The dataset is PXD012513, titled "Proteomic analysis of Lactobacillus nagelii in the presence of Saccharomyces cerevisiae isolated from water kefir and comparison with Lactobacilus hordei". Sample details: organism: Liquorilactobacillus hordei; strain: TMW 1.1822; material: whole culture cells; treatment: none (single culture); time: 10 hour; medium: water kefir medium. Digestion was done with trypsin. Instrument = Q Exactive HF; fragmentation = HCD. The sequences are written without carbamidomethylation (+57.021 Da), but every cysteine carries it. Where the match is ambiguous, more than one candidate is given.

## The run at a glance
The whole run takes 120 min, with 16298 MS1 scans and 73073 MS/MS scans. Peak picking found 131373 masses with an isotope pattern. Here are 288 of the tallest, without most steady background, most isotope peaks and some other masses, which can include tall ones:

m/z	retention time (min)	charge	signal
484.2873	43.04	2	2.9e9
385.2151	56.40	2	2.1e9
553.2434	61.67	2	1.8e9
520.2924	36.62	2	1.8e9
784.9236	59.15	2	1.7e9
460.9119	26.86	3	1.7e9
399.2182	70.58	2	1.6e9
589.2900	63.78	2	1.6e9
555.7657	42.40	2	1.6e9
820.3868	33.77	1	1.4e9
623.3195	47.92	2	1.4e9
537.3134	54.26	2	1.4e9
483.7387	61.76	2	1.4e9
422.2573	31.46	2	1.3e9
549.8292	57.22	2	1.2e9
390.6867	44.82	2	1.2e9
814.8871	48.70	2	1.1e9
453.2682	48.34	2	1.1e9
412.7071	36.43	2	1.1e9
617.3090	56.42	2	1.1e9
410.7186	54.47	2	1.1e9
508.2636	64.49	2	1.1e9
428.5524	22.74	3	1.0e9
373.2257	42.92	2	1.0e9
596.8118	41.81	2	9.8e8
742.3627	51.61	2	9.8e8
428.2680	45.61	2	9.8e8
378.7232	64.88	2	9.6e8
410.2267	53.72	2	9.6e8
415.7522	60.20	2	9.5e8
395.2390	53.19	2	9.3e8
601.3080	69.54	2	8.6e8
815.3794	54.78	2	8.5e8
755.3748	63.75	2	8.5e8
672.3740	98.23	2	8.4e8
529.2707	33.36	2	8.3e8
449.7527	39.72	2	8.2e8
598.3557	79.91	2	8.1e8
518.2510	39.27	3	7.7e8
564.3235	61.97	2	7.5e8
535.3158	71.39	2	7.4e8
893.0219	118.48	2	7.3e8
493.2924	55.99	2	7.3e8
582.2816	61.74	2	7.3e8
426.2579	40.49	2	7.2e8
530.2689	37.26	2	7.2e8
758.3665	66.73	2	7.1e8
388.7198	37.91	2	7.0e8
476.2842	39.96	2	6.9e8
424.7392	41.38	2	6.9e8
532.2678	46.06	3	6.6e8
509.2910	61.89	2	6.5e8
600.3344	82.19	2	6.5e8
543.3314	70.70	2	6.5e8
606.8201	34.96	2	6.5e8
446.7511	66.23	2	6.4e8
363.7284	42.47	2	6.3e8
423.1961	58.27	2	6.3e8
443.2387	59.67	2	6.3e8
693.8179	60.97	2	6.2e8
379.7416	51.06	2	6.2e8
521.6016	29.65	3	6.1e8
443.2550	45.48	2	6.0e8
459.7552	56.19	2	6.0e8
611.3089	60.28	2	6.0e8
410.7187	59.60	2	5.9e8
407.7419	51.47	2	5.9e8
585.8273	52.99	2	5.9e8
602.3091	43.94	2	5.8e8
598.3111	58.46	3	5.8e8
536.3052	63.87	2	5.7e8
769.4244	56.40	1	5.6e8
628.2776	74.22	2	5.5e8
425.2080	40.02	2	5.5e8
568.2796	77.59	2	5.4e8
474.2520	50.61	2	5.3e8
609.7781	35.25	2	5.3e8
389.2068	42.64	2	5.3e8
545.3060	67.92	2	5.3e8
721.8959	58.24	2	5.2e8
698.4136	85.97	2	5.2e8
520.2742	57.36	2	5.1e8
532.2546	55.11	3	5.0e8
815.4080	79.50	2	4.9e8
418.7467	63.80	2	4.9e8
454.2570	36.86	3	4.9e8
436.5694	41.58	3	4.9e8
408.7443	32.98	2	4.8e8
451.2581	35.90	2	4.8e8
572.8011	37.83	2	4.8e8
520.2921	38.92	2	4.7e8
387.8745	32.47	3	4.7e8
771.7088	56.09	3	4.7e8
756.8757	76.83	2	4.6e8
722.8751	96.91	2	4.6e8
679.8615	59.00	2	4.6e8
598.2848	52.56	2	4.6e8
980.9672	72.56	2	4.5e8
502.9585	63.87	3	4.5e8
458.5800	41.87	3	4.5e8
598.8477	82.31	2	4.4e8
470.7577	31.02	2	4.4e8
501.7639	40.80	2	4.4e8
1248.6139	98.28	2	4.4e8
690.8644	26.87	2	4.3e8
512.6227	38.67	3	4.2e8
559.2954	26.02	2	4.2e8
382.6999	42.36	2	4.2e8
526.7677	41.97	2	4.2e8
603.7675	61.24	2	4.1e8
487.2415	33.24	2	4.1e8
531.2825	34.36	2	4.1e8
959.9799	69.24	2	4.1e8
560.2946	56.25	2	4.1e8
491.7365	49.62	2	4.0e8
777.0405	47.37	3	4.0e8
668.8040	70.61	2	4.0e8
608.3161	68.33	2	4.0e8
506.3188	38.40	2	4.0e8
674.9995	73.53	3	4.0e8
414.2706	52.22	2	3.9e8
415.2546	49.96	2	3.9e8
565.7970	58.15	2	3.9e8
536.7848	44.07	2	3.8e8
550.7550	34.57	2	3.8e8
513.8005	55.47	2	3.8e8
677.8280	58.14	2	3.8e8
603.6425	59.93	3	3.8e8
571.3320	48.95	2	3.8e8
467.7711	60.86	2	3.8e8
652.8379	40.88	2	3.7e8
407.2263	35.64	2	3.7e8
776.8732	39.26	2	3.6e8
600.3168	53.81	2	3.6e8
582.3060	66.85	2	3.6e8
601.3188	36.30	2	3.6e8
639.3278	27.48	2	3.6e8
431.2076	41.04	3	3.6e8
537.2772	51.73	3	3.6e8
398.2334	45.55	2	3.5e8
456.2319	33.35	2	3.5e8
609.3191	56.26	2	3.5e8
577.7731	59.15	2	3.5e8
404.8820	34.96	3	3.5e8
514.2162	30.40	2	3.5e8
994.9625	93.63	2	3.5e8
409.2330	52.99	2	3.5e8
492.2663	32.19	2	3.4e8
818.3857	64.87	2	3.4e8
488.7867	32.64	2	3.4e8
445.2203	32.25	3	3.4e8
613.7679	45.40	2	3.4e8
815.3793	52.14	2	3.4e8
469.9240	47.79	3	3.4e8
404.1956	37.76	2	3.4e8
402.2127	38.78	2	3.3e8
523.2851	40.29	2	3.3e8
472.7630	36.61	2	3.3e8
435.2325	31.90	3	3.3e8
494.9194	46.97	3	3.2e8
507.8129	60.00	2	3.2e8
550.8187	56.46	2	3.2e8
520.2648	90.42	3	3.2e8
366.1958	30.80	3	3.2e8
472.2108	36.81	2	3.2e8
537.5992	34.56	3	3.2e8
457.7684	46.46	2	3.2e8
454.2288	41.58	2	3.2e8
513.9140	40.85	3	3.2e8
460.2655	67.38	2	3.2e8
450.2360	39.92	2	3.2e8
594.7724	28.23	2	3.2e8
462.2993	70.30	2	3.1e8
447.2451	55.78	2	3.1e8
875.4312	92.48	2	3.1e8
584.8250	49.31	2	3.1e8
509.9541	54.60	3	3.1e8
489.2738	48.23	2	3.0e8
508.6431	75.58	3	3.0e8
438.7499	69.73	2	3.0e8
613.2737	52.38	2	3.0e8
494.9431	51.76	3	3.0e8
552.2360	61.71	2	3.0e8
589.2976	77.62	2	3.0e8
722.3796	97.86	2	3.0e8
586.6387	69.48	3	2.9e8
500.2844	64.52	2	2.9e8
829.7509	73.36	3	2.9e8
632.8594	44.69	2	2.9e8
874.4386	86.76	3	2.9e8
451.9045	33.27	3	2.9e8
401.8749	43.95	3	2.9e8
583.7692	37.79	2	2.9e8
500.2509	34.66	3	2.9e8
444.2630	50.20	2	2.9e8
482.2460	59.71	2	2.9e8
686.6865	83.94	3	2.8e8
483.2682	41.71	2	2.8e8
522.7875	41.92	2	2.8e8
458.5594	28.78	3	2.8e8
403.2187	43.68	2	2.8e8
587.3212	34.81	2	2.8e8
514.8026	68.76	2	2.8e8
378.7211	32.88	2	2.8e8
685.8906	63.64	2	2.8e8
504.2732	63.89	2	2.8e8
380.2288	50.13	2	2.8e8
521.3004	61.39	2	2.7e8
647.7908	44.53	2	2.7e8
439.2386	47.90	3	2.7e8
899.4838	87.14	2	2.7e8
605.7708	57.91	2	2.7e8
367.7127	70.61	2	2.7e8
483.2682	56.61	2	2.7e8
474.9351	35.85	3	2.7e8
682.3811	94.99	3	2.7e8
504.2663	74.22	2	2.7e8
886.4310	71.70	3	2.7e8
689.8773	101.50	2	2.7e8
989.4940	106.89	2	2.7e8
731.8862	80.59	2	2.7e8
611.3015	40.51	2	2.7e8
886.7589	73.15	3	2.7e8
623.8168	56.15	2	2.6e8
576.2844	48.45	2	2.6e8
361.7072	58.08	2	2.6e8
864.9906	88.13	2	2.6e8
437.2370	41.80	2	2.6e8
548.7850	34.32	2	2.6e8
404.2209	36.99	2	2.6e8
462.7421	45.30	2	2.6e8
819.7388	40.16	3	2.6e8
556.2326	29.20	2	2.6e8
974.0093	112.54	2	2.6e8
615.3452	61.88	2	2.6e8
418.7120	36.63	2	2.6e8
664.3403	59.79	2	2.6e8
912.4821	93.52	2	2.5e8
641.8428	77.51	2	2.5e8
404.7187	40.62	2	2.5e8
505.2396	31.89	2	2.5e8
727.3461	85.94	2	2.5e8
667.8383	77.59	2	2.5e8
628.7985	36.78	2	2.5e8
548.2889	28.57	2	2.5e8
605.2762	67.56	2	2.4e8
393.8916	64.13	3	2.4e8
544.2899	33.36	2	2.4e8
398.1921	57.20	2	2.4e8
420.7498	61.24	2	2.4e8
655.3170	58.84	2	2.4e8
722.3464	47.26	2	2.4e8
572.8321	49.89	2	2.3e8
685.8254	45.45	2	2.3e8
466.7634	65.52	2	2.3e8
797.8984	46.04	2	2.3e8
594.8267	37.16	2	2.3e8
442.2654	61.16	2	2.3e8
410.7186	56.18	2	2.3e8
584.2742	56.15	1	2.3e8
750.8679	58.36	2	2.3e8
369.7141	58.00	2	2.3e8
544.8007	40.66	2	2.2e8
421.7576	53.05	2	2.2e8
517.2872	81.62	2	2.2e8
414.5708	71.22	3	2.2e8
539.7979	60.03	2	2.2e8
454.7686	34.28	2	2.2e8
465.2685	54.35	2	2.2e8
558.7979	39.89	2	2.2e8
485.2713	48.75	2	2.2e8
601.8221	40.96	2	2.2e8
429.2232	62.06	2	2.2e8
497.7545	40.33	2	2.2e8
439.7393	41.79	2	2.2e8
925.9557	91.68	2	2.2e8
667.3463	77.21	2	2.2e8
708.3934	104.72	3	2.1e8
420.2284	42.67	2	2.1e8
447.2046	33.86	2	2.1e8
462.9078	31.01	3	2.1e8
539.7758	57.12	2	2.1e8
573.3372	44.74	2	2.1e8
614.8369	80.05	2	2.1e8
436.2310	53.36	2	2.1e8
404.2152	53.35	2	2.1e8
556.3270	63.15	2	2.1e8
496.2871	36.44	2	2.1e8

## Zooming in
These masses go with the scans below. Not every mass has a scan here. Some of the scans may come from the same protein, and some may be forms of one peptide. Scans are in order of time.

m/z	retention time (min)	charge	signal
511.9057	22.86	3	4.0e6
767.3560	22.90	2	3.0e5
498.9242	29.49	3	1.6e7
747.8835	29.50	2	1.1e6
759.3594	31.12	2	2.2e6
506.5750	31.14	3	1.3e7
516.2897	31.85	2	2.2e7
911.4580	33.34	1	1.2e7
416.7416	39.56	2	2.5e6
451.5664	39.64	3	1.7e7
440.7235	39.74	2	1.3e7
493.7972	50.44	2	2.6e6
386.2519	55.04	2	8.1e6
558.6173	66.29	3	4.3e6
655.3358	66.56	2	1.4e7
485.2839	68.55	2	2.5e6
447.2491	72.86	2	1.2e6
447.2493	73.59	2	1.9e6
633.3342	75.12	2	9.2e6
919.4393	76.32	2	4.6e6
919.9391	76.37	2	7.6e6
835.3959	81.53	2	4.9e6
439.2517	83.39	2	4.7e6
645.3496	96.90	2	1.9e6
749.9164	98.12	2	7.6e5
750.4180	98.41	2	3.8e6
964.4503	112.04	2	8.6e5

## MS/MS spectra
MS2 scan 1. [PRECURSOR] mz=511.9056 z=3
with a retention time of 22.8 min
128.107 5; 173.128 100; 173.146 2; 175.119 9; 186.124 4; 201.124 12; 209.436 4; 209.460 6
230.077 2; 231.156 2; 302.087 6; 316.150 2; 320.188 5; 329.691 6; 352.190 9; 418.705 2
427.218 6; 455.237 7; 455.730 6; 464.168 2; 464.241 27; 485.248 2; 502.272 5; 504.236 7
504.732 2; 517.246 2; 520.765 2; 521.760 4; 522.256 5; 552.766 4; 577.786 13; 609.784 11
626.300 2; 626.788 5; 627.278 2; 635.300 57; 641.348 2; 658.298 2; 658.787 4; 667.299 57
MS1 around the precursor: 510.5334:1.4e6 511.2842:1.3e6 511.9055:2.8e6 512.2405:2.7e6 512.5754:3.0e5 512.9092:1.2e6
Top candidate: SIDNANTDRPQM[Oxidation]R, firm
Matched peaks:
128.107 5 "unknown"; 173.128 100 "a2+"; 173.146 2 "unknown"; 175.119 9 "y1+"; 186.124 4 "unknown"; 201.124 12 "b2+"; 209.436 4 "unknown"; 209.460 6 "unknown"
230.077 2 "int DN"; 231.156 2 "unknown"; 302.087 6 "unknown"; 316.150 2 "b3+"; 320.188 5 "y5-CH4SO++"; 329.691 6 "unknown"; 352.190 9 "y5++"; 418.705 2 "unknown"
427.218 6 "unknown"; 455.237 7 "unknown"; 455.730 6 "unknown"; 464.168 2 "unknown"; 464.241 27 "unknown"; 485.248 2 "y8-CH4SO++"; 502.272 5 "unknown"; 504.236 7 "unknown"
504.732 2 "unknown"; 517.246 2 "y8++"; 520.765 2 "y9-CH4SO++"; 521.760 4 "unknown"; 522.256 5 "unknown"; 552.766 4 "y9++"; 577.786 13 "y10-CH4SO++"; 609.784 11 "y10++"
626.300 2 "unknown"; 626.788 5 "unknown"; 627.278 2 "unknown"; 635.300 57 "y11-CH4SO++"; 641.348 2 "unknown"; 658.298 2 "y11-H2O++"; 658.787 4 "y11-NH3++"; 667.299 57 "y11++"

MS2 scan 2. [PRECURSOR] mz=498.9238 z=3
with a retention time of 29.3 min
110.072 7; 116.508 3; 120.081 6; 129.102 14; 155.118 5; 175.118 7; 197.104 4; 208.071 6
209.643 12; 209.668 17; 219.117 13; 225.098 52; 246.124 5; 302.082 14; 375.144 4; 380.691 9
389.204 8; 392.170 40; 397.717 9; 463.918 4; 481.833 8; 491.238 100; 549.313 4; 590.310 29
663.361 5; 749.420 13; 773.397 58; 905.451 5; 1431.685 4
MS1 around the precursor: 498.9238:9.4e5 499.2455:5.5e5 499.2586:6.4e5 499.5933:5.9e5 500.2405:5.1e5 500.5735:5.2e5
Top candidate: IIHNANNQVVGCR, firm
Matched peaks:
110.072 7 "immonium H"; 116.508 3 "unknown"; 120.081 6 "unknown"; 129.102 14 "unknown"; 155.118 5 "unknown"; 175.118 7 "y1+"; 197.104 4 "unknown"; 208.071 6 "unknown"
209.643 12 "unknown"; 209.668 17 "unknown"; 219.117 13 "unknown"; 225.098 52 "unknown"; 246.124 5 "y4++"; 302.082 14 "unknown"; 375.144 4 "y3-NH3+"; 380.691 9 "b7-NH3++"
389.204 8 "b7++"; 392.170 40 "y3+"; 397.717 9 "unknown"; 463.918 4 "unknown"; 481.833 8 "unknown"; 491.238 100 "y4+"; 549.313 4 "b5+"; 590.310 29 "y5+"
663.361 5 "b6+"; 749.420 13 "unknown"; 773.397 58 "unknown"; 905.451 5 "b8+"; 1431.685 4 "unknown"

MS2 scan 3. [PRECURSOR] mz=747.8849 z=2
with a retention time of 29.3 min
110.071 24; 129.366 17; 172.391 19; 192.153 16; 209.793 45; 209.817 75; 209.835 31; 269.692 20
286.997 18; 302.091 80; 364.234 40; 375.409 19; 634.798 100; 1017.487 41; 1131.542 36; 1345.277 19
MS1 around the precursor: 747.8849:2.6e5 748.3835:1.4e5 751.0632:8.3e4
Top candidate: IIHNANNQVVGCR, good
Matched peaks:
110.071 24 "immonium H"; 129.366 17 "unknown"; 172.391 19 "unknown"; 192.153 16 "unknown"; 209.793 45 "unknown"; 209.817 75 "unknown"; 209.835 31 "unknown"; 269.692 20 "unknown"
286.997 18 "unknown"; 302.091 80 "unknown"; 364.234 40 "b3+"; 375.409 19 "unknown"; 634.798 100 "y11++"; 1017.487 41 "y9+"; 1131.542 36 "y10+"; 1345.277 19 "unknown"

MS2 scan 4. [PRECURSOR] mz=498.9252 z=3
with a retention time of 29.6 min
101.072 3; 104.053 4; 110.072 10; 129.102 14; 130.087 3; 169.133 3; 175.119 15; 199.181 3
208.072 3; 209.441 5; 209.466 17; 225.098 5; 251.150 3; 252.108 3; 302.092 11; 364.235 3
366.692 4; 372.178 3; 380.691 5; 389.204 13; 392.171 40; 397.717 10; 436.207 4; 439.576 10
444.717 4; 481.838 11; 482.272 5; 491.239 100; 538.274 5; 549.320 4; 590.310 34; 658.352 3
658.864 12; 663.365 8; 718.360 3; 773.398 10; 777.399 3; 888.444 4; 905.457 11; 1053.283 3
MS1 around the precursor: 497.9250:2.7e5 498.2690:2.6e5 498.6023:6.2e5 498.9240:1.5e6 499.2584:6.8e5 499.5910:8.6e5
Same precursor as scan 2 and at about the same time. Shared peaks include that scan's b5+, b6+, b7++, b8+, y1+, y3+, y4+ and y5+.
Top candidate: IIHNANNQVVGCR, firm
Matched peaks:
101.072 3 "immonium Q"; 104.053 4 "unknown"; 110.072 10 "immonium H"; 129.102 14 "unknown"; 130.087 3 "unknown"; 169.133 3 "unknown"; 175.119 15 "y1+"; 199.181 3 "a2+"
208.072 3 "unknown"; 209.441 5 "unknown"; 209.466 17 "unknown"; 225.098 5 "unknown"; 251.150 3 "int IH"; 252.108 3 "int HN"; 302.092 11 "unknown"; 364.235 3 "b3+"
366.692 4 "unknown"; 372.178 3 "unknown"; 380.691 5 "b7-NH3++"; 389.204 13 "b7++"; 392.171 40 "y3+"; 397.717 10 "unknown"; 436.207 4 "unknown"; 439.576 10 "unknown"
444.717 4 "b8-NH3++"; 481.838 11 "unknown"; 482.272 5 "unknown"; 491.239 100 "y4+"; 538.274 5 "unknown"; 549.320 4 "b5+"; 590.310 34 "y5+"; 658.352 3 "unknown"
658.864 12 "unknown"; 663.365 8 "b6+"; 718.360 3 "y6+"; 773.398 10 "unknown"; 777.399 3 "b7+"; 888.444 4 "b8-NH3+"; 905.457 11 "b8+"; 1053.283 3 "unknown"

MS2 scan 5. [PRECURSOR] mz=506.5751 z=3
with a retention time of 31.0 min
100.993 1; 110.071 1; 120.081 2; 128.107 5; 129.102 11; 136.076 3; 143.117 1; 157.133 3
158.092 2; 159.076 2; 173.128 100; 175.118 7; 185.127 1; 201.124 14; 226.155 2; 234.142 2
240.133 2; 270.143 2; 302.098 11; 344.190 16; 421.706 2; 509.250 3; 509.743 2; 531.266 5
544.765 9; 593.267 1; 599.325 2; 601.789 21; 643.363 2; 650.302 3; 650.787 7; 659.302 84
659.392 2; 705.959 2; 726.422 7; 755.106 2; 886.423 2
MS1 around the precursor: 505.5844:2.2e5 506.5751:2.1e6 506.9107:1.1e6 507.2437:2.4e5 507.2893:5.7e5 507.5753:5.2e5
Compared with scan 1, the neutral mass is about 15.99 Da lighter. Recurring here: scan 1's b2+ and y1+. Shifted by that mass, divided by the ion's charge: scan 1's y5++ to 344.190, y8++ to 509.250, y9++ to 544.765, y10++ to 601.789, y11++ to 659.302.
Top candidate: SIDNANTDRPQMR, firm
Matched peaks:
100.993 1 "unknown"; 110.071 1 "unknown"; 120.081 2 "unknown"; 128.107 5 "unknown"; 129.102 11 "unknown"; 136.076 3 "unknown"; 143.117 1 "unknown"; 157.133 3 "unknown"
158.092 2 "y1-NH3+"; 159.076 2 "unknown"; 173.128 100 "a2+"; 175.118 7 "y1+"; 185.127 1 "unknown"; 201.124 14 "b2+"; 226.155 2 "unknown"; 234.142 2 "unknown"
240.133 2 "unknown"; 270.143 2 "unknown"; 302.098 11 "unknown"; 344.190 16 "y5++"; 421.706 2 "unknown"; 509.250 3 "y8++"; 509.743 2 "unknown"; 531.266 5 "y4+"
544.765 9 "y9++"; 593.267 1 "y10-NH3++"; 599.325 2 "unknown"; 601.789 21 "y10++"; 643.363 2 "unknown"; 650.302 3 "y11-H2O++"; 650.787 7 "y11-NH3++"; 659.302 84 "y11++"
659.392 2 "unknown"; 705.959 2 "unknown"; 726.422 7 "unknown"; 755.106 2 "unknown"; 886.423 2 "y7-NH3+"

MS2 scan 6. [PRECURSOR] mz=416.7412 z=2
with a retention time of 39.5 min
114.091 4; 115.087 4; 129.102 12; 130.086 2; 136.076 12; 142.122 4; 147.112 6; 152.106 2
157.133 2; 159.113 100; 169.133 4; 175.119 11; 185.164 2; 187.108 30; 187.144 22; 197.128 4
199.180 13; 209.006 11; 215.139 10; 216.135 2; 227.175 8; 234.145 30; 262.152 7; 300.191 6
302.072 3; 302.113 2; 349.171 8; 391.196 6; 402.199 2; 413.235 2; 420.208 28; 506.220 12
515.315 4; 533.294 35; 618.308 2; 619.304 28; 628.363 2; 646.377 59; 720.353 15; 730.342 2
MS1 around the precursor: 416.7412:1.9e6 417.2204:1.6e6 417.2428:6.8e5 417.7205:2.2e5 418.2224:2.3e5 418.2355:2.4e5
Top candidate: SVILADSK, firm
Matched peaks:
114.091 4 "unknown"; 115.087 4 "unknown"; 129.102 12 "y1-H2O+"; 130.086 2 "y1-NH3+"; 136.076 12 "unknown"; 142.122 4 "unknown"; 147.112 6 "y1+"; 152.106 2 "unknown"
157.133 2 "unknown"; 159.113 100 "a2+"; 169.133 4 "unknown"; 175.119 11 "unknown"; 185.164 2 "unknown"; 187.108 30 "b2+"; 187.144 22 "unknown"; 197.128 4 "unknown"
199.180 13 "int IL-CO"; 209.006 11 "unknown"; 215.139 10 "unknown"; 216.135 2 "y2-H2O+"; 227.175 8 "int IL"; 234.145 30 "y2+"; 262.152 7 "unknown"; 300.191 6 "b3+"
302.072 3 "unknown"; 302.113 2 "unknown"; 349.171 8 "y3+"; 391.196 6 "unknown"; 402.199 2 "y4-H2O+"; 413.235 2 "unknown"; 420.208 28 "y4+"; 506.220 12 "unknown"
515.315 4 "unknown"; 533.294 35 "y5+"; 618.308 2 "unknown"; 619.304 28 "unknown"; 628.363 2 "y6-H2O+"; 646.377 59 "y6+"; 720.353 15 "unknown"; 730.342 2 "unknown"
Likely interfering peptide: LTLDESR (2+, m/z 417.22): y1+ at 175.119, b2+ at 215.139, y2+ at 262.152, y3+ at 391.196, y4+ at 506.220, y5+ at 619.304, y6+ at 720.353

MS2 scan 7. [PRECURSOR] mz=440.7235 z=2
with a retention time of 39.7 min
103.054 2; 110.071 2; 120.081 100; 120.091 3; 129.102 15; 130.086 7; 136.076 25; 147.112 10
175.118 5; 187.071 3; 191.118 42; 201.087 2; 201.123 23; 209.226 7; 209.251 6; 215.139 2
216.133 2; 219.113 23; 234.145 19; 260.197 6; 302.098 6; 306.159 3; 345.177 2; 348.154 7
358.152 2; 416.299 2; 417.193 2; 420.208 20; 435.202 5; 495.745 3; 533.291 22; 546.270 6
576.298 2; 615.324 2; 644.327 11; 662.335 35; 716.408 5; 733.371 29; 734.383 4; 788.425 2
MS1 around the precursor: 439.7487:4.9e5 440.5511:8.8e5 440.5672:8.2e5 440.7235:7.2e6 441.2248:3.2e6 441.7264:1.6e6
Top candidate: FAEIGESK, firm
Matched peaks:
103.054 2 "unknown"; 110.071 2 "unknown"; 120.081 100 "immonium F"; 120.091 3 "unknown"; 129.102 15 "y1-H2O+"; 130.086 7 "y1-NH3+"; 136.076 25 "unknown"; 147.112 10 "y1+"
175.118 5 "unknown"; 187.071 3 "int GE"; 191.118 42 "a2+"; 201.087 2 "int AE"; 201.123 23 "unknown"; 209.226 7 "unknown"; 209.251 6 "unknown"; 215.139 2 "unknown"
216.133 2 "y2-H2O+"; 219.113 23 "b2+"; 234.145 19 "y2+"; 260.197 6 "unknown"; 302.098 6 "unknown"; 306.159 3 "unknown"; 345.177 2 "y3-H2O+"; 348.154 7 "b3+"
358.152 2 "unknown"; 416.299 2 "unknown"; 417.193 2 "unknown"; 420.208 20 "y4+"; 435.202 5 "unknown"; 495.745 3 "unknown"; 533.291 22 "y5+"; 546.270 6 "unknown"
576.298 2 "unknown"; 615.324 2 "unknown"; 644.327 11 "y6-H2O+"; 662.335 35 "y6+"; 716.408 5 "unknown"; 733.371 29 "y7+"; 734.383 4 "unknown"; 788.425 2 "unknown"

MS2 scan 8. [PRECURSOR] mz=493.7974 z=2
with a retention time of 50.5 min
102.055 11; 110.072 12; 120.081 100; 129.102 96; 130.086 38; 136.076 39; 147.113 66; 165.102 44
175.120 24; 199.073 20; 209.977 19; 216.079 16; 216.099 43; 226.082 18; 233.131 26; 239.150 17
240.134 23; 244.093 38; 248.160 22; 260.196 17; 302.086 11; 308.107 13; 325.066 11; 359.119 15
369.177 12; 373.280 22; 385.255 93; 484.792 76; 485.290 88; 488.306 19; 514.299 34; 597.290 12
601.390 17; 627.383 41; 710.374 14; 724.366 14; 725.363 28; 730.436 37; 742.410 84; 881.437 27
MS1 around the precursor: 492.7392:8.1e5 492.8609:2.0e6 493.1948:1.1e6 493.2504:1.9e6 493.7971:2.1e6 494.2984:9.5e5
Top candidate: QKEIDLLK, firm
Matched peaks:
102.055 11 "immonium E"; 110.072 12 "unknown"; 120.081 100 "unknown"; 129.102 96 "y1-H2O+"; 130.086 38 "y1-NH3+"; 136.076 39 "unknown"; 147.113 66 "y1+"; 165.102 44 "unknown"
175.120 24 "unknown"; 199.073 20 "unknown"; 209.977 19 "unknown"; 216.079 16 "unknown"; 216.099 43 "unknown"; 226.082 18 "unknown"; 233.131 26 "unknown"; 239.150 17 "b2-H2O+"
240.134 23 "b2-NH3+"; 244.093 38 "unknown"; 248.160 22 "unknown"; 260.196 17 "y2+"; 302.086 11 "unknown"; 308.107 13 "unknown"; 325.066 11 "unknown"; 359.119 15 "unknown"
369.177 12 "b3-NH3+"; 373.280 22 "y3+"; 385.255 93 "unknown"; 484.792 76 "p-H2O++"; 485.290 88 "p-H2O++ M+1"; 488.306 19 "y4+"; 514.299 34 "unknown"; 597.290 12 "b5-NH3+"
601.390 17 "y5+"; 627.383 41 "unknown"; 710.374 14 "b6-NH3+"; 724.366 14 "unknown"; 725.363 28 "unknown"; 730.436 37 "y6+"; 742.410 84 "unknown"; 881.437 27 "unknown"

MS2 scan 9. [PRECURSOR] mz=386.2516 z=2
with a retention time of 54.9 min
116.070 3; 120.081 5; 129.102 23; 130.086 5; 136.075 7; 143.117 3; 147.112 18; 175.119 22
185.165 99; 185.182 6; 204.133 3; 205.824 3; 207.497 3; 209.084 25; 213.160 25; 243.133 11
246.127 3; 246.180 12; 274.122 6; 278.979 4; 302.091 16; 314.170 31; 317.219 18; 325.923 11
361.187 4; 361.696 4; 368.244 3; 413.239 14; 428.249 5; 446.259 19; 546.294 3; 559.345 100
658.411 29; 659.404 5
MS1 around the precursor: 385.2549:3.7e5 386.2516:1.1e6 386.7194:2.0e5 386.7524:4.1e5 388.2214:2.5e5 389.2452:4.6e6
Top candidate: LVIEAVK, firm
Matched peaks:
116.070 3 "unknown"; 120.081 5 "unknown"; 129.102 23 "y1-H2O+"; 130.086 5 "y1-NH3+"; 136.075 7 "unknown"; 143.117 3 "unknown"; 147.112 18 "y1+"; 175.119 22 "unknown"
185.165 99 "a2+"; 185.182 6 "unknown"; 204.133 3 "unknown"; 205.824 3 "unknown"; 207.497 3 "unknown"; 209.084 25 "unknown"; 213.160 25 "b2+"; 243.133 11 "int IE"
246.127 3 "unknown"; 246.180 12 "y2+"; 274.122 6 "unknown"; 278.979 4 "unknown"; 302.091 16 "unknown"; 314.170 31 "int IEA"; 317.219 18 "y3+"; 325.923 11 "unknown"
361.187 4 "unknown"; 361.696 4 "unknown"; 368.244 3 "unknown"; 413.239 14 "int VIEA"; 428.249 5 "y4-H2O+"; 446.259 19 "y4+"; 546.294 3 "unknown"; 559.345 100 "y5+"
658.411 29 "y6+"; 659.404 5 "unknown"

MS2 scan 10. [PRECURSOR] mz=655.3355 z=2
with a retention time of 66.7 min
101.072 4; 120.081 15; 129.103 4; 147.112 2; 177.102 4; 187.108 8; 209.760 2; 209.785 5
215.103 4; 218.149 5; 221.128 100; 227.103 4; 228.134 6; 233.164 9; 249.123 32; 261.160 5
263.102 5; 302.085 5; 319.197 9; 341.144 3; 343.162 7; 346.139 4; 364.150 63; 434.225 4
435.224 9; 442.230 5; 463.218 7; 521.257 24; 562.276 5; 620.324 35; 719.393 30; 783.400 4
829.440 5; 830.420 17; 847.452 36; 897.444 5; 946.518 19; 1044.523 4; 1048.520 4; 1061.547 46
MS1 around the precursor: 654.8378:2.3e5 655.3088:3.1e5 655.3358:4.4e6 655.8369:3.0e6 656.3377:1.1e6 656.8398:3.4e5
Top candidate: TFDVQVVSDTAK, firm
Matched peaks:
101.072 4 "immonium Q"; 120.081 15 "immonium F"; 129.103 4 "y1-H2O+"; 147.112 2 "y1+"; 177.102 4 "unknown"; 187.108 8 "int VS"; 209.760 2 "unknown"; 209.785 5 "unknown"
215.103 4 "int DV"; 218.149 5 "y2+"; 221.128 100 "a2+"; 227.103 4 "unknown"; 228.134 6 "int VQ"; 233.164 9 "unknown"; 249.123 32 "b2+"; 261.160 5 "unknown"
263.102 5 "int FD"; 302.085 5 "unknown"; 319.197 9 "y3+"; 341.144 3 "unknown"; 343.162 7 "int DVQ"; 346.139 4 "b3-H2O+"; 364.150 63 "b3+"; 434.225 4 "y4+"
435.224 9 "a4+"; 442.230 5 "int DVQV"; 463.218 7 "b4+"; 521.257 24 "y5+"; 562.276 5 "unknown"; 620.324 35 "y6+"; 719.393 30 "y7+"; 783.400 4 "unknown"
829.440 5 "y8-H2O+"; 830.420 17 "y8-NH3+"; 847.452 36 "y8+"; 897.444 5 "unknown"; 946.518 19 "y9+"; 1044.523 4 "y10-NH3+"; 1048.520 4 "unknown"; 1061.547 46 "y10+"

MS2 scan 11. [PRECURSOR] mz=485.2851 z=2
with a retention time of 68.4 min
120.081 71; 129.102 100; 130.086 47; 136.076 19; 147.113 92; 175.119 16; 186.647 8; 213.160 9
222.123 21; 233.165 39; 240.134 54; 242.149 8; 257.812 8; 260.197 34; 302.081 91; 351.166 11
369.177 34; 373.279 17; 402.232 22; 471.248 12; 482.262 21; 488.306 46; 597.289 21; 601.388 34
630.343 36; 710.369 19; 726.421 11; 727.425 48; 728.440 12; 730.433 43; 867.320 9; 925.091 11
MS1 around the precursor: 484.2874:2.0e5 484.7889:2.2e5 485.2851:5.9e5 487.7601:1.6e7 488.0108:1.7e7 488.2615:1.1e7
Relative to scan 8, this peptide measures about 17.02 Da lighter. Shared peaks include scan 8's y1+, y2+, y3+, y4+, y5+ and y6+.
Top candidate: [Gln->pyro-Glu]-QKEIDLLK, firm
Matched peaks:
120.081 71 "unknown"; 129.102 100 "y1-H2O+"; 130.086 47 "y1-NH3+"; 136.076 19 "unknown"; 147.113 92 "y1+"; 175.119 16 "unknown"; 186.647 8 "unknown"; 213.160 9 "unknown"
222.123 21 "b2-H2O+"; 233.165 39 "unknown"; 240.134 54 "b2+"; 242.149 8 "unknown"; 257.812 8 "unknown"; 260.197 34 "y2+"; 302.081 91 "unknown"; 351.166 11 "b3-H2O+"
369.177 34 "b3+"; 373.279 17 "y3+"; 402.232 22 "unknown"; 471.248 12 "unknown"; 482.262 21 "b4+"; 488.306 46 "y4+"; 597.289 21 "b5+"; 601.388 34 "y5+"
630.343 36 "unknown"; 710.369 19 "b6+"; 726.421 11 "unknown"; 727.425 48 "unknown"; 728.440 12 "unknown"; 730.433 43 "y6+"; 867.320 9 "unknown"; 925.091 11 "unknown"

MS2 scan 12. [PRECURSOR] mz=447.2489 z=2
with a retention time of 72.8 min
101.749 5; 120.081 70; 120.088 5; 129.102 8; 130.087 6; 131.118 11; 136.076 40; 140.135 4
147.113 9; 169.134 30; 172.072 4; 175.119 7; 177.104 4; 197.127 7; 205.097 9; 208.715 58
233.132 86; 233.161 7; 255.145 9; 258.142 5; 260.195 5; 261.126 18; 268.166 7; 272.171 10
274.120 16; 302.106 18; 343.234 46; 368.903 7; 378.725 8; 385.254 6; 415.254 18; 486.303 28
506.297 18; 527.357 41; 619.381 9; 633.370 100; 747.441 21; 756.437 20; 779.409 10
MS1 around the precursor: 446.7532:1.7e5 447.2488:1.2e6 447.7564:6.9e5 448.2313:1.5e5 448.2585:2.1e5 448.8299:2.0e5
Top candidate: M[Oxidation]IFTIPR, firm
Matched peaks:
101.749 5 "unknown"; 120.081 70 "immonium F"; 120.088 5 "unknown"; 129.102 8 "unknown"; 130.087 6 "unknown"; 131.118 11 "unknown"; 136.076 40 "unknown"; 140.135 4 "unknown"
147.113 9 "unknown"; 169.134 30 "unknown"; 172.072 4 "unknown"; 175.119 7 "y1+"; 177.104 4 "unknown"; 197.127 7 "b2-CH4SO+"; 205.097 9 "unknown"; 208.715 58 "unknown"
233.132 86 "a2+"; 233.161 7 "unknown"; 255.145 9 "y2-NH3+"; 258.142 5 "unknown"; 260.195 5 "unknown"; 261.126 18 "b2+"; 268.166 7 "unknown"; 272.171 10 "y2+"
274.120 16 "unknown"; 302.106 18 "unknown"; 343.234 46 "unknown"; 368.903 7 "unknown"; 378.725 8 "unknown"; 385.254 6 "y3+"; 415.254 18 "unknown"; 486.303 28 "y4+"
506.297 18 "unknown"; 527.357 41 "unknown"; 619.381 9 "unknown"; 633.370 100 "y5+"; 747.441 21 "unknown"; 756.437 20 "unknown"; 779.409 10 "unknown"

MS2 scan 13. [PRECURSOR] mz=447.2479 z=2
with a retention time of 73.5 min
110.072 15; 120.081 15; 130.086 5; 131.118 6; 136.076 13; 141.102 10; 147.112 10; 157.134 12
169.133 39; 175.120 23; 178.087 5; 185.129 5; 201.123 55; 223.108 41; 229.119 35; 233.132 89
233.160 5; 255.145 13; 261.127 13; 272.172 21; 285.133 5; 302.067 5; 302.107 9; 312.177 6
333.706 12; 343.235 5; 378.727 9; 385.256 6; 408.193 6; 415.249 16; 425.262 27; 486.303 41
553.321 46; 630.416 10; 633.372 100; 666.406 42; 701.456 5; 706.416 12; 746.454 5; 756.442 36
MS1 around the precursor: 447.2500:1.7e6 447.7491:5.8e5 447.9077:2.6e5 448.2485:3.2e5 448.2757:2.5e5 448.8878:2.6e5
The same precursor as scan 12. Shared peaks include scan 12's b2+, y1+, y2+, y3+, y4+ and y5+.
Top candidate: M[Oxidation]IFTIPR, firm
Matched peaks:
110.072 15 "unknown"; 120.081 15 "immonium F"; 130.086 5 "unknown"; 131.118 6 "unknown"; 136.076 13 "unknown"; 141.102 10 "unknown"; 147.112 10 "unknown"; 157.134 12 "unknown"
169.133 39 "unknown"; 175.120 23 "y1+"; 178.087 5 "unknown"; 185.129 5 "unknown"; 201.123 55 "unknown"; 223.108 41 "unknown"; 229.119 35 "unknown"; 233.132 89 "a2+"
233.160 5 "unknown"; 255.145 13 "y2-NH3+"; 261.127 13 "b2+"; 272.172 21 "y2+"; 285.133 5 "unknown"; 302.067 5 "unknown"; 302.107 9 "unknown"; 312.177 6 "unknown"
333.706 12 "unknown"; 343.235 5 "unknown"; 378.727 9 "unknown"; 385.256 6 "y3+"; 408.193 6 "b3+"; 415.249 16 "p-CH4SO++"; 425.262 27 "unknown"; 486.303 41 "y4+"
553.321 46 "unknown"; 630.416 10 "unknown"; 633.372 100 "y5+"; 666.406 42 "unknown"; 701.456 5 "unknown"; 706.416 12 "unknown"; 746.454 5 "y6+"; 756.442 36 "unknown"

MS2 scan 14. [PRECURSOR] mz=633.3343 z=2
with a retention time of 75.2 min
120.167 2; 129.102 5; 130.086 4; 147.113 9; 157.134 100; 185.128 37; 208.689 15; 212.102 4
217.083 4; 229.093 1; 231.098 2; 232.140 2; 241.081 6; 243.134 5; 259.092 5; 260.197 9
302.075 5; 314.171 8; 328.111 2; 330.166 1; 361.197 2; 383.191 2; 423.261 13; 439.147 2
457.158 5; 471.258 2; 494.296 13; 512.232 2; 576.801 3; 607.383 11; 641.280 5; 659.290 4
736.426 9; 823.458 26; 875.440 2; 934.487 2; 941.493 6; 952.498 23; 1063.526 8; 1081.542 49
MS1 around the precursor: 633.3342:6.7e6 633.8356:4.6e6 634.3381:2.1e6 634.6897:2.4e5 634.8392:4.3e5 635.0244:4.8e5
Top candidate: AIEESELAYLK, firm
Matched peaks:
120.167 2 "unknown"; 129.102 5 "y1-H2O+"; 130.086 4 "y1-NH3+"; 147.113 9 "y1+"; 157.134 100 "a2+"; 185.128 37 "b2+"; 208.689 15 "unknown"; 212.102 4 "unknown"
217.083 4 "int ES"; 229.093 1 "unknown"; 231.098 2 "int EE-CO"; 232.140 2 "unknown"; 241.081 6 "int EE-H2O"; 243.134 5 "int IE"; 259.092 5 "int EE"; 260.197 9 "y2+"
302.075 5 "unknown"; 314.171 8 "b3+"; 328.111 2 "unknown"; 330.166 1 "int SEL"; 361.197 2 "unknown"; 383.191 2 "unknown"; 423.261 13 "y3+"; 439.147 2 "unknown"
457.158 5 "unknown"; 471.258 2 "unknown"; 494.296 13 "y4+"; 512.232 2 "b5-H2O+"; 576.801 3 "unknown"; 607.383 11 "y5+"; 641.280 5 "b6-H2O+"; 659.290 4 "b6+"
736.426 9 "y6+"; 823.458 26 "y7+"; 875.440 2 "unknown"; 934.487 2 "y8-H2O+"; 941.493 6 "unknown"; 952.498 23 "y8+"; 1063.526 8 "y9-H2O+"; 1081.542 49 "y9+"

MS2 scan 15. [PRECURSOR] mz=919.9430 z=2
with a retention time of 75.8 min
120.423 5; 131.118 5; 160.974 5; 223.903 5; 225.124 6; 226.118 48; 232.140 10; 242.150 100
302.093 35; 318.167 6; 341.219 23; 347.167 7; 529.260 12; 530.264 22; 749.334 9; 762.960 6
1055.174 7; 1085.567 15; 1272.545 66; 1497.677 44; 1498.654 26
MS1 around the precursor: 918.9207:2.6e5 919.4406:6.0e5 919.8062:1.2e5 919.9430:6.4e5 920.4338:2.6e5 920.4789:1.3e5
Top candidate: LQVPQPTYFGSGTDDGR at M+1, good
Matched peaks:
120.423 5 "unknown"; 131.118 5 "unknown"; 160.974 5 "unknown"; 223.903 5 "unknown"; 225.124 6 "b2-NH3+"; 226.118 48 "int PQ"; 232.140 10 "y2+"; 242.150 100 "b2+"
302.093 35 "unknown"; 318.167 6 "unknown"; 341.219 23 "b3+"; 347.167 7 "y3+"; 529.260 12 "unknown"; 530.264 22 "unknown"; 749.334 9 "y14++"; 762.960 6 "unknown"
1055.174 7 "unknown"; 1085.567 15 "unknown"; 1272.545 66 "y12+"; 1497.677 44 "y14+"; 1498.654 26 "unknown"

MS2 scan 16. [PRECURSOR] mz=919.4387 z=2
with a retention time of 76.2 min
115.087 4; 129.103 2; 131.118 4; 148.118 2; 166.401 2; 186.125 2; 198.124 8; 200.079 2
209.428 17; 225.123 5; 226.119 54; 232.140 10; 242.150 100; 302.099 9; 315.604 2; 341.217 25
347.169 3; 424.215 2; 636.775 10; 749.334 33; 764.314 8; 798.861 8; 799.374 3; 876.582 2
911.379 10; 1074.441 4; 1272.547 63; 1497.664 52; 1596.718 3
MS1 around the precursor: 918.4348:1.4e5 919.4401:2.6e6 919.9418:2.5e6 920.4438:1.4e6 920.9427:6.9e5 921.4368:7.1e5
Top candidate: LQVPQPTYFGSGTDDGR, firm
Matched peaks:
115.087 4 "unknown"; 129.103 2 "unknown"; 131.118 4 "unknown"; 148.118 2 "unknown"; 166.401 2 "unknown"; 186.125 2 "unknown"; 198.124 8 "int PQ-CO"; 200.079 2 "unknown"
209.428 17 "unknown"; 225.123 5 "b2-NH3+"; 226.119 54 "int PQ"; 232.140 10 "y2+"; 242.150 100 "b2+"; 302.099 9 "unknown"; 315.604 2 "unknown"; 341.217 25 "b3+"
347.169 3 "y3+"; 424.215 2 "int PQPT"; 636.775 10 "y12++"; 749.334 33 "y14++"; 764.314 8 "y8+"; 798.861 8 "y15++"; 799.374 3 "unknown"; 876.582 2 "unknown"
911.379 10 "y9+"; 1074.441 4 "y10+"; 1272.547 63 "y12+"; 1497.664 52 "y14+"; 1596.718 3 "y15+"

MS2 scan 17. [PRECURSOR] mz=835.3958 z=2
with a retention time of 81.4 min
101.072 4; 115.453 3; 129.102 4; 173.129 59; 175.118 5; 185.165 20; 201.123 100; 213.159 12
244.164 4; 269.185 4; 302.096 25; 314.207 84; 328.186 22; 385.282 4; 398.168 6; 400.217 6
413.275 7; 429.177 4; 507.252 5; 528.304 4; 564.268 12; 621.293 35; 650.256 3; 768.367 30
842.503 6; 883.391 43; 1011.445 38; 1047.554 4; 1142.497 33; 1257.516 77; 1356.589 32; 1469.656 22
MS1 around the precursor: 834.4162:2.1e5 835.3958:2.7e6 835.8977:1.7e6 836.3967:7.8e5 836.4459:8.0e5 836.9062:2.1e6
Top candidate: TVLVDMQDFGGGTSSR, firm
Matched peaks:
101.072 4 "immonium Q"; 115.453 3 "unknown"; 129.102 4 "unknown"; 173.129 59 "a2+"; 175.118 5 "y1+"; 185.165 20 "int VL-CO"; 201.123 100 "b2+"; 213.159 12 "int VL"
244.164 4 "unknown"; 269.185 4 "unknown"; 302.096 25 "unknown"; 314.207 84 "b3+"; 328.186 22 "int LVD"; 385.282 4 "a4+"; 398.168 6 "unknown"; 400.217 6 "unknown"
413.275 7 "b4+"; 429.177 4 "unknown"; 507.252 5 "y5+"; 528.304 4 "b5+"; 564.268 12 "y6+"; 621.293 35 "y7+"; 650.256 3 "unknown"; 768.367 30 "y8+"
842.503 6 "unknown"; 883.391 43 "y9+"; 1011.445 38 "y10+"; 1047.554 4 "unknown"; 1142.497 33 "y11+"; 1257.516 77 "y12+"; 1356.589 32 "y13+"; 1469.656 22 "y14+"

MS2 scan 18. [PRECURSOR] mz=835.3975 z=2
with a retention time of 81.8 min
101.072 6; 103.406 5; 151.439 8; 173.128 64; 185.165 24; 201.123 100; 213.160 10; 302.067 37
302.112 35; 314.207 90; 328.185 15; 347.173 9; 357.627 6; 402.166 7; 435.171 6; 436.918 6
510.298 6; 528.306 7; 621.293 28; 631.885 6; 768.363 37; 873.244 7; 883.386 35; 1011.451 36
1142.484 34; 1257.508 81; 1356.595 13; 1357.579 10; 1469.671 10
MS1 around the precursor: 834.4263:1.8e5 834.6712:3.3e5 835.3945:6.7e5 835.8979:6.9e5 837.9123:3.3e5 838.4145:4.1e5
The same precursor as scan 17 and at about the same time. The peaks in common include scan 17's y7+, y8+, y9+, y10+, y11+, y12+, y13+ and y14+.
Top candidate: TVLVDMQDFGGGTSSR, firm
Matched peaks:
101.072 6 "immonium Q"; 103.406 5 "unknown"; 151.439 8 "unknown"; 173.128 64 "a2+"; 185.165 24 "int VL-CO"; 201.123 100 "b2+"; 213.160 10 "int VL"; 302.067 37 "unknown"
302.112 35 "unknown"; 314.207 90 "b3+"; 328.185 15 "int LVD"; 347.173 9 "unknown"; 357.627 6 "unknown"; 402.166 7 "unknown"; 435.171 6 "unknown"; 436.918 6 "unknown"
510.298 6 "b5-H2O+"; 528.306 7 "b5+"; 621.293 28 "y7+"; 631.885 6 "unknown"; 768.363 37 "y8+"; 873.244 7 "unknown"; 883.386 35 "y9+"; 1011.451 36 "y10+"
1142.484 34 "y11+"; 1257.508 81 "y12+"; 1356.595 13 "y13+"; 1357.579 10 "unknown"; 1469.671 10 "y14+"

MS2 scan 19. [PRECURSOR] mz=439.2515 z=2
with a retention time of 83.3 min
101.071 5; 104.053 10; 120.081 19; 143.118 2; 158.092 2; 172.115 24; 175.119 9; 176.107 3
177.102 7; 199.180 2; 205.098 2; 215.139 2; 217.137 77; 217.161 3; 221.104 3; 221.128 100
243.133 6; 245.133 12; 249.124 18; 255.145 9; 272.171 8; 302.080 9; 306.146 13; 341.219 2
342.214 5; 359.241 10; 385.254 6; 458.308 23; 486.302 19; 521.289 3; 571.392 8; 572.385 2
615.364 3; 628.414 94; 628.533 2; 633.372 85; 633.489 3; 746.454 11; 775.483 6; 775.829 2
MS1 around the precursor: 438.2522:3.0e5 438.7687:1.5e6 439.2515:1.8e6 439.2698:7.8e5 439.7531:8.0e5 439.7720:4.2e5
Compared with scan 13, the neutral mass is about 15.99 Da lighter. The peaks in common include scan 13's y1+, y2+, y3+, y4+, y5+ and y6+. Moved by the same mass: that scan's b2+ to 245.133.
Top candidate: MIFTIPR, firm
Matched peaks:
101.071 5 "unknown"; 104.053 10 "immonium M"; 120.081 19 "immonium F"; 143.118 2 "unknown"; 158.092 2 "y1-NH3+"; 172.115 24 "unknown"; 175.119 9 "y1+"; 176.107 3 "unknown"
177.102 7 "unknown"; 199.180 2 "unknown"; 205.098 2 "unknown"; 215.139 2 "int TI"; 217.137 77 "a2+"; 217.161 3 "unknown"; 221.104 3 "unknown"; 221.128 100 "int FT-CO"
243.133 6 "unknown"; 245.133 12 "b2+"; 249.124 18 "int FT"; 255.145 9 "y2-NH3+"; 272.171 8 "y2+"; 302.080 9 "unknown"; 306.146 13 "unknown"; 341.219 2 "unknown"
342.214 5 "unknown"; 359.241 10 "unknown"; 385.254 6 "y3+"; 458.308 23 "unknown"; 486.302 19 "y4+"; 521.289 3 "unknown"; 571.392 8 "unknown"; 572.385 2 "unknown"
615.364 3 "y5-H2O+"; 628.414 94 "unknown"; 628.533 2 "unknown"; 633.372 85 "y5+"; 633.489 3 "unknown"; 746.454 11 "y6+"; 775.483 6 "unknown"; 775.829 2 "unknown"

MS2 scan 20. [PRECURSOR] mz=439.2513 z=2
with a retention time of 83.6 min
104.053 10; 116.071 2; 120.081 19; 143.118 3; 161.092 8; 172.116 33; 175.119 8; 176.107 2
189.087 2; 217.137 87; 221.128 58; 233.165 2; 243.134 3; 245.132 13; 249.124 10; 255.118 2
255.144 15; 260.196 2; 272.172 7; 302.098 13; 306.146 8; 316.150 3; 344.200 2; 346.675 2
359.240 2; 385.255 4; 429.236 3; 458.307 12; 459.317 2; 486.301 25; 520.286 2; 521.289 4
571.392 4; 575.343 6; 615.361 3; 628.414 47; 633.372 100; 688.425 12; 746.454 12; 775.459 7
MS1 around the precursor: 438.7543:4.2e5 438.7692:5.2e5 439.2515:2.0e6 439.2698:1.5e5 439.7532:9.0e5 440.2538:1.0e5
The same precursor as scan 19 and at about the same time. Recurring here: scan 19's b2+, y1+, y2+, y3+, y4+, y5+ and y6+.
Top candidate: MIFTIPR, firm
Matched peaks:
104.053 10 "immonium M"; 116.071 2 "unknown"; 120.081 19 "immonium F"; 143.118 3 "unknown"; 161.092 8 "unknown"; 172.116 33 "unknown"; 175.119 8 "y1+"; 176.107 2 "unknown"
189.087 2 "unknown"; 217.137 87 "a2+"; 221.128 58 "int FT-CO"; 233.165 2 "unknown"; 243.134 3 "unknown"; 245.132 13 "b2+"; 249.124 10 "int FT"; 255.118 2 "unknown"
255.144 15 "y2-NH3+"; 260.196 2 "unknown"; 272.172 7 "y2+"; 302.098 13 "unknown"; 306.146 8 "unknown"; 316.150 3 "unknown"; 344.200 2 "unknown"; 346.675 2 "unknown"
359.240 2 "unknown"; 385.255 4 "y3+"; 429.236 3 "unknown"; 458.307 12 "unknown"; 459.317 2 "unknown"; 486.301 25 "y4+"; 520.286 2 "unknown"; 521.289 4 "unknown"
571.392 4 "unknown"; 575.343 6 "unknown"; 615.361 3 "y5-H2O+"; 628.414 47 "unknown"; 633.372 100 "y5+"; 688.425 12 "unknown"; 746.454 12 "y6+"; 775.459 7 "unknown"

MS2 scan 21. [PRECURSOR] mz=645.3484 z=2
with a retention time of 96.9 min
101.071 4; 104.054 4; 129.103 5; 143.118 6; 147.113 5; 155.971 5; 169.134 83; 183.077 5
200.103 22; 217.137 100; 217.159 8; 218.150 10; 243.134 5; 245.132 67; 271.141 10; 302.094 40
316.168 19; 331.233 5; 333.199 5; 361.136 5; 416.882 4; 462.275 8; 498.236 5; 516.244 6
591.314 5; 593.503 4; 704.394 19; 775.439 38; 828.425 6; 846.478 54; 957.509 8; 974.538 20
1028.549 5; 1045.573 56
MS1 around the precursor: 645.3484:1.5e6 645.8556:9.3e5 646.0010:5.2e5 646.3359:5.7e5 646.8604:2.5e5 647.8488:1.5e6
Top candidate: LMAQAALEMIAK, firm
Matched peaks:
101.071 4 "immonium Q"; 104.054 4 "immonium M"; 129.103 5 "y1-H2O+"; 143.118 6 "unknown"; 147.113 5 "y1+"; 155.971 5 "unknown"; 169.134 83 "unknown"; 183.077 5 "unknown"
200.103 22 "int AQ"; 217.137 100 "a2+"; 217.159 8 "unknown"; 218.150 10 "y2+"; 243.134 5 "int LE"; 245.132 67 "b2+"; 271.141 10 "int AQA"; 302.094 40 "unknown"
316.168 19 "b3+"; 331.233 5 "y3+"; 333.199 5 "unknown"; 361.136 5 "unknown"; 416.882 4 "unknown"; 462.275 8 "y4+"; 498.236 5 "b5-NH3+"; 516.244 6 "unknown"
591.314 5 "y5+"; 593.503 4 "unknown"; 704.394 19 "y6+"; 775.439 38 "y7+"; 828.425 6 "b8+"; 846.478 54 "y8+"; 957.509 8 "y9-NH3+"; 974.538 20 "y9+"
1028.549 5 "y10-NH3+"; 1045.573 56 "y10+"

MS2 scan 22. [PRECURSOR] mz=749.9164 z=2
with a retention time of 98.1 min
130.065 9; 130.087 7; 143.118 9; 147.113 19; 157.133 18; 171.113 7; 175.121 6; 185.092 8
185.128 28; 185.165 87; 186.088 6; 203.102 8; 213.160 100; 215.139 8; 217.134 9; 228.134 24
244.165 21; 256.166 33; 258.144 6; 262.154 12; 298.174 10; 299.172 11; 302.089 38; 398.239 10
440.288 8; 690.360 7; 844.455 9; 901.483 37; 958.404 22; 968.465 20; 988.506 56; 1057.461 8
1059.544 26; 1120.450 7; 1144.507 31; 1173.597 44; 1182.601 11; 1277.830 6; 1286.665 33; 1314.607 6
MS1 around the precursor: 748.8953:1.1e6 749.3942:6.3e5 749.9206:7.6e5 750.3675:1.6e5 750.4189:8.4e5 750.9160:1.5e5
Top candidate: IVINASGPWSDLVK, firm
Matched peaks:
130.065 9 "unknown"; 130.087 7 "y1-NH3+"; 143.118 9 "unknown"; 147.113 19 "y1+"; 157.133 18 "unknown"; 171.113 7 "unknown"; 175.121 6 "unknown"; 185.092 8 "unknown"
185.128 28 "unknown"; 185.165 87 "a2+"; 186.088 6 "int NA"; 203.102 8 "unknown"; 213.160 100 "b2+"; 215.139 8 "unknown"; 217.134 9 "unknown"; 228.134 24 "int IN"
244.165 21 "unknown"; 256.166 33 "unknown"; 258.144 6 "unknown"; 262.154 12 "unknown"; 298.174 10 "unknown"; 299.172 11 "int INA"; 302.089 38 "unknown"; 398.239 10 "int VINA"
440.288 8 "b4+"; 690.360 7 "unknown"; 844.455 9 "y7+"; 901.483 37 "y8+"; 958.404 22 "unknown"; 968.465 20 "unknown"; 988.506 56 "y9+"; 1057.461 8 "unknown"
1059.544 26 "y10+"; 1120.450 7 "unknown"; 1144.507 31 "unknown"; 1173.597 44 "y11+"; 1182.601 11 "unknown"; 1277.830 6 "unknown"; 1286.665 33 "y12+"; 1314.607 6 "unknown"

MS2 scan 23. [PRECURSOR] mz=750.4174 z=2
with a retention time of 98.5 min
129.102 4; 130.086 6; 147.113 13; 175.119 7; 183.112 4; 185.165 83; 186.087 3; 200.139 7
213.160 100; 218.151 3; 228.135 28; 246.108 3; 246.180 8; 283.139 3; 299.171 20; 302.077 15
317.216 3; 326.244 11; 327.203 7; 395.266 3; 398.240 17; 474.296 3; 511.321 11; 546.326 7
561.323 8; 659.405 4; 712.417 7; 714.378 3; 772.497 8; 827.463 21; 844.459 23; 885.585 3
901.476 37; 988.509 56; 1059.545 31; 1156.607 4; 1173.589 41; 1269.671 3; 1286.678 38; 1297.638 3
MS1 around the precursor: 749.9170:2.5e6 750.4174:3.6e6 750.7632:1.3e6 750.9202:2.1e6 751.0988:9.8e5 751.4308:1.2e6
Top candidate: IVINASGPWSDLVK at M+1, firm
Matched peaks:
129.102 4 "y1-H2O+"; 130.086 6 "y1-NH3+"; 147.113 13 "y1+"; 175.119 7 "unknown"; 183.112 4 "unknown"; 185.165 83 "a2+"; 186.087 3 "int NA"; 200.139 7 "int IN-CO"
213.160 100 "b2+"; 218.151 3 "unknown"; 228.135 28 "int IN"; 246.108 3 "unknown"; 246.180 8 "y2+"; 283.139 3 "unknown"; 299.171 20 "int INA"; 302.077 15 "unknown"
317.216 3 "unknown"; 326.244 11 "b3+"; 327.203 7 "int VIN"; 395.266 3 "unknown"; 398.240 17 "int VINA"; 474.296 3 "y4+"; 511.321 11 "b5+"; 546.326 7 "unknown"
561.323 8 "y5+"; 659.405 4 "unknown"; 712.417 7 "unknown"; 714.378 3 "unknown"; 772.497 8 "unknown"; 827.463 21 "unknown"; 844.459 23 "y7+"; 885.585 3 "unknown"
901.476 37 "y8+"; 988.509 56 "y9+"; 1059.545 31 "y10+"; 1156.607 4 "unknown"; 1173.589 41 "y11+"; 1269.671 3 "unknown"; 1286.678 38 "y12+"; 1297.638 3 "unknown"

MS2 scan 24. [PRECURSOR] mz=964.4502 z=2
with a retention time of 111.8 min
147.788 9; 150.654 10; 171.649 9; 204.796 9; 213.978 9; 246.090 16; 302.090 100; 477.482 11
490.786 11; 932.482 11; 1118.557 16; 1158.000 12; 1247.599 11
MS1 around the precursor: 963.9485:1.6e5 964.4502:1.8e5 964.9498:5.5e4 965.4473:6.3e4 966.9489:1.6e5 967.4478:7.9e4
Top candidate: NMASYLEWDAEELTVR at M+1, good
Matched peaks:
147.788 9 "unknown"; 150.654 10 "unknown"; 171.649 9 "unknown"; 204.796 9 "unknown"; 213.978 9 "unknown"; 246.090 16 "b2+"; 302.090 100 "unknown"; 477.482 11 "unknown"
490.786 11 "unknown"; 932.482 11 "y8+"; 1118.557 16 "y9+"; 1158.000 12 "unknown"; 1247.599 11 "y10+"

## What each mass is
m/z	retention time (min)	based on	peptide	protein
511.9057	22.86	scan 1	SIDNANTDRPQM[Oxidation]R	Alpha-glycerophosphate oxidase (A0A3Q8CJF4)
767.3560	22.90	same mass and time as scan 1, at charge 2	SIDNANTDRPQM[Oxidation]R	Alpha-glycerophosphate oxidase (A0A3Q8CJF4)
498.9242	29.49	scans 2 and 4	IIHNANNQVVGCR	Alpha-glycerophosphate oxidase (A0A3Q8CJF4)
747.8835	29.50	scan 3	IIHNANNQVVGCR	Alpha-glycerophosphate oxidase (A0A3Q8CJF4)
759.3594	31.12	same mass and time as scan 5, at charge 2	SIDNANTDRPQMR	Alpha-glycerophosphate oxidase (A0A3Q8CJF4)
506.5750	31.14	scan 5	SIDNANTDRPQMR	Alpha-glycerophosphate oxidase (A0A3Q8CJF4)
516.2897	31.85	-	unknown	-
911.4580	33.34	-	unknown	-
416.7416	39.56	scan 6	SVILADSK	Alpha-glycerophosphate oxidase (A0A3Q8CJF4)
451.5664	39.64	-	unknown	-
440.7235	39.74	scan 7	FAEIGESK	Alpha-glycerophosphate oxidase (A0A3Q8CJF4)
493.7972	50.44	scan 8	QKEIDLLK	Alpha-glycerophosphate oxidase (A0A3Q8CJF4)
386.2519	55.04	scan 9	LVIEAVK	Alpha-glycerophosphate oxidase (A0A3Q8CJF4)
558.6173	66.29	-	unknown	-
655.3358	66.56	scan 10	TFDVQVVSDTAK	Alpha-glycerophosphate oxidase (A0A3Q8CJF4)
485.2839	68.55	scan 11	[Gln->pyro-Glu]-QKEIDLLK	Alpha-glycerophosphate oxidase (A0A3Q8CJF4)
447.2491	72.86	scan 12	M[Oxidation]IFTIPR	Alpha-glycerophosphate oxidase (A0A3Q8CJF4)
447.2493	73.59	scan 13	M[Oxidation]IFTIPR	Alpha-glycerophosphate oxidase (A0A3Q8CJF4)
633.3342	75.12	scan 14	AIEESELAYLK	Alpha-glycerophosphate oxidase (A0A3Q8CJF4)
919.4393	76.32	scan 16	LQVPQPTYFGSGTDDGR	Alpha-glycerophosphate oxidase (A0A3Q8CJF4)
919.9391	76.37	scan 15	LQVPQPTYFGSGTDDGR at M+1	Alpha-glycerophosphate oxidase (A0A3Q8CJF4)
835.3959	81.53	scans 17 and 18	TVLVDMQDFGGGTSSR	Alpha-glycerophosphate oxidase (A0A3Q8CJF4)
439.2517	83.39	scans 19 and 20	MIFTIPR	Alpha-glycerophosphate oxidase (A0A3Q8CJF4)
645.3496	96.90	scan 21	LMAQAALEMIAK	Alpha-glycerophosphate oxidase (A0A3Q8CJF4)
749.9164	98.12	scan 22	IVINASGPWSDLVK	Alpha-glycerophosphate oxidase (A0A3Q8CJF4)
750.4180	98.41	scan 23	IVINASGPWSDLVK at M+1	Alpha-glycerophosphate oxidase (A0A3Q8CJF4)
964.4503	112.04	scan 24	NMASYLEWDAEELTVR at M+1	Alpha-glycerophosphate oxidase (A0A3Q8CJF4)

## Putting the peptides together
- Scans 1, 2, 3, 4, 5, 6, 7, 8, 9, 10, 11, 12, 13, 14, 15, 16, 17, 18, 19, 20, 21, 22, 23 and 24: 14 peptides of Alpha-glycerophosphate oxidase (BSQ49_00485, A0A3Q8CJF4, Liquorilactobacillus hordei). These scans cover residues 9-16, 46-61, 75-86, 181-187, 205-217, 233-259, 273-296, 407-418, 427-434, 455-462, 544-559 and 566-576 of its 576 residues.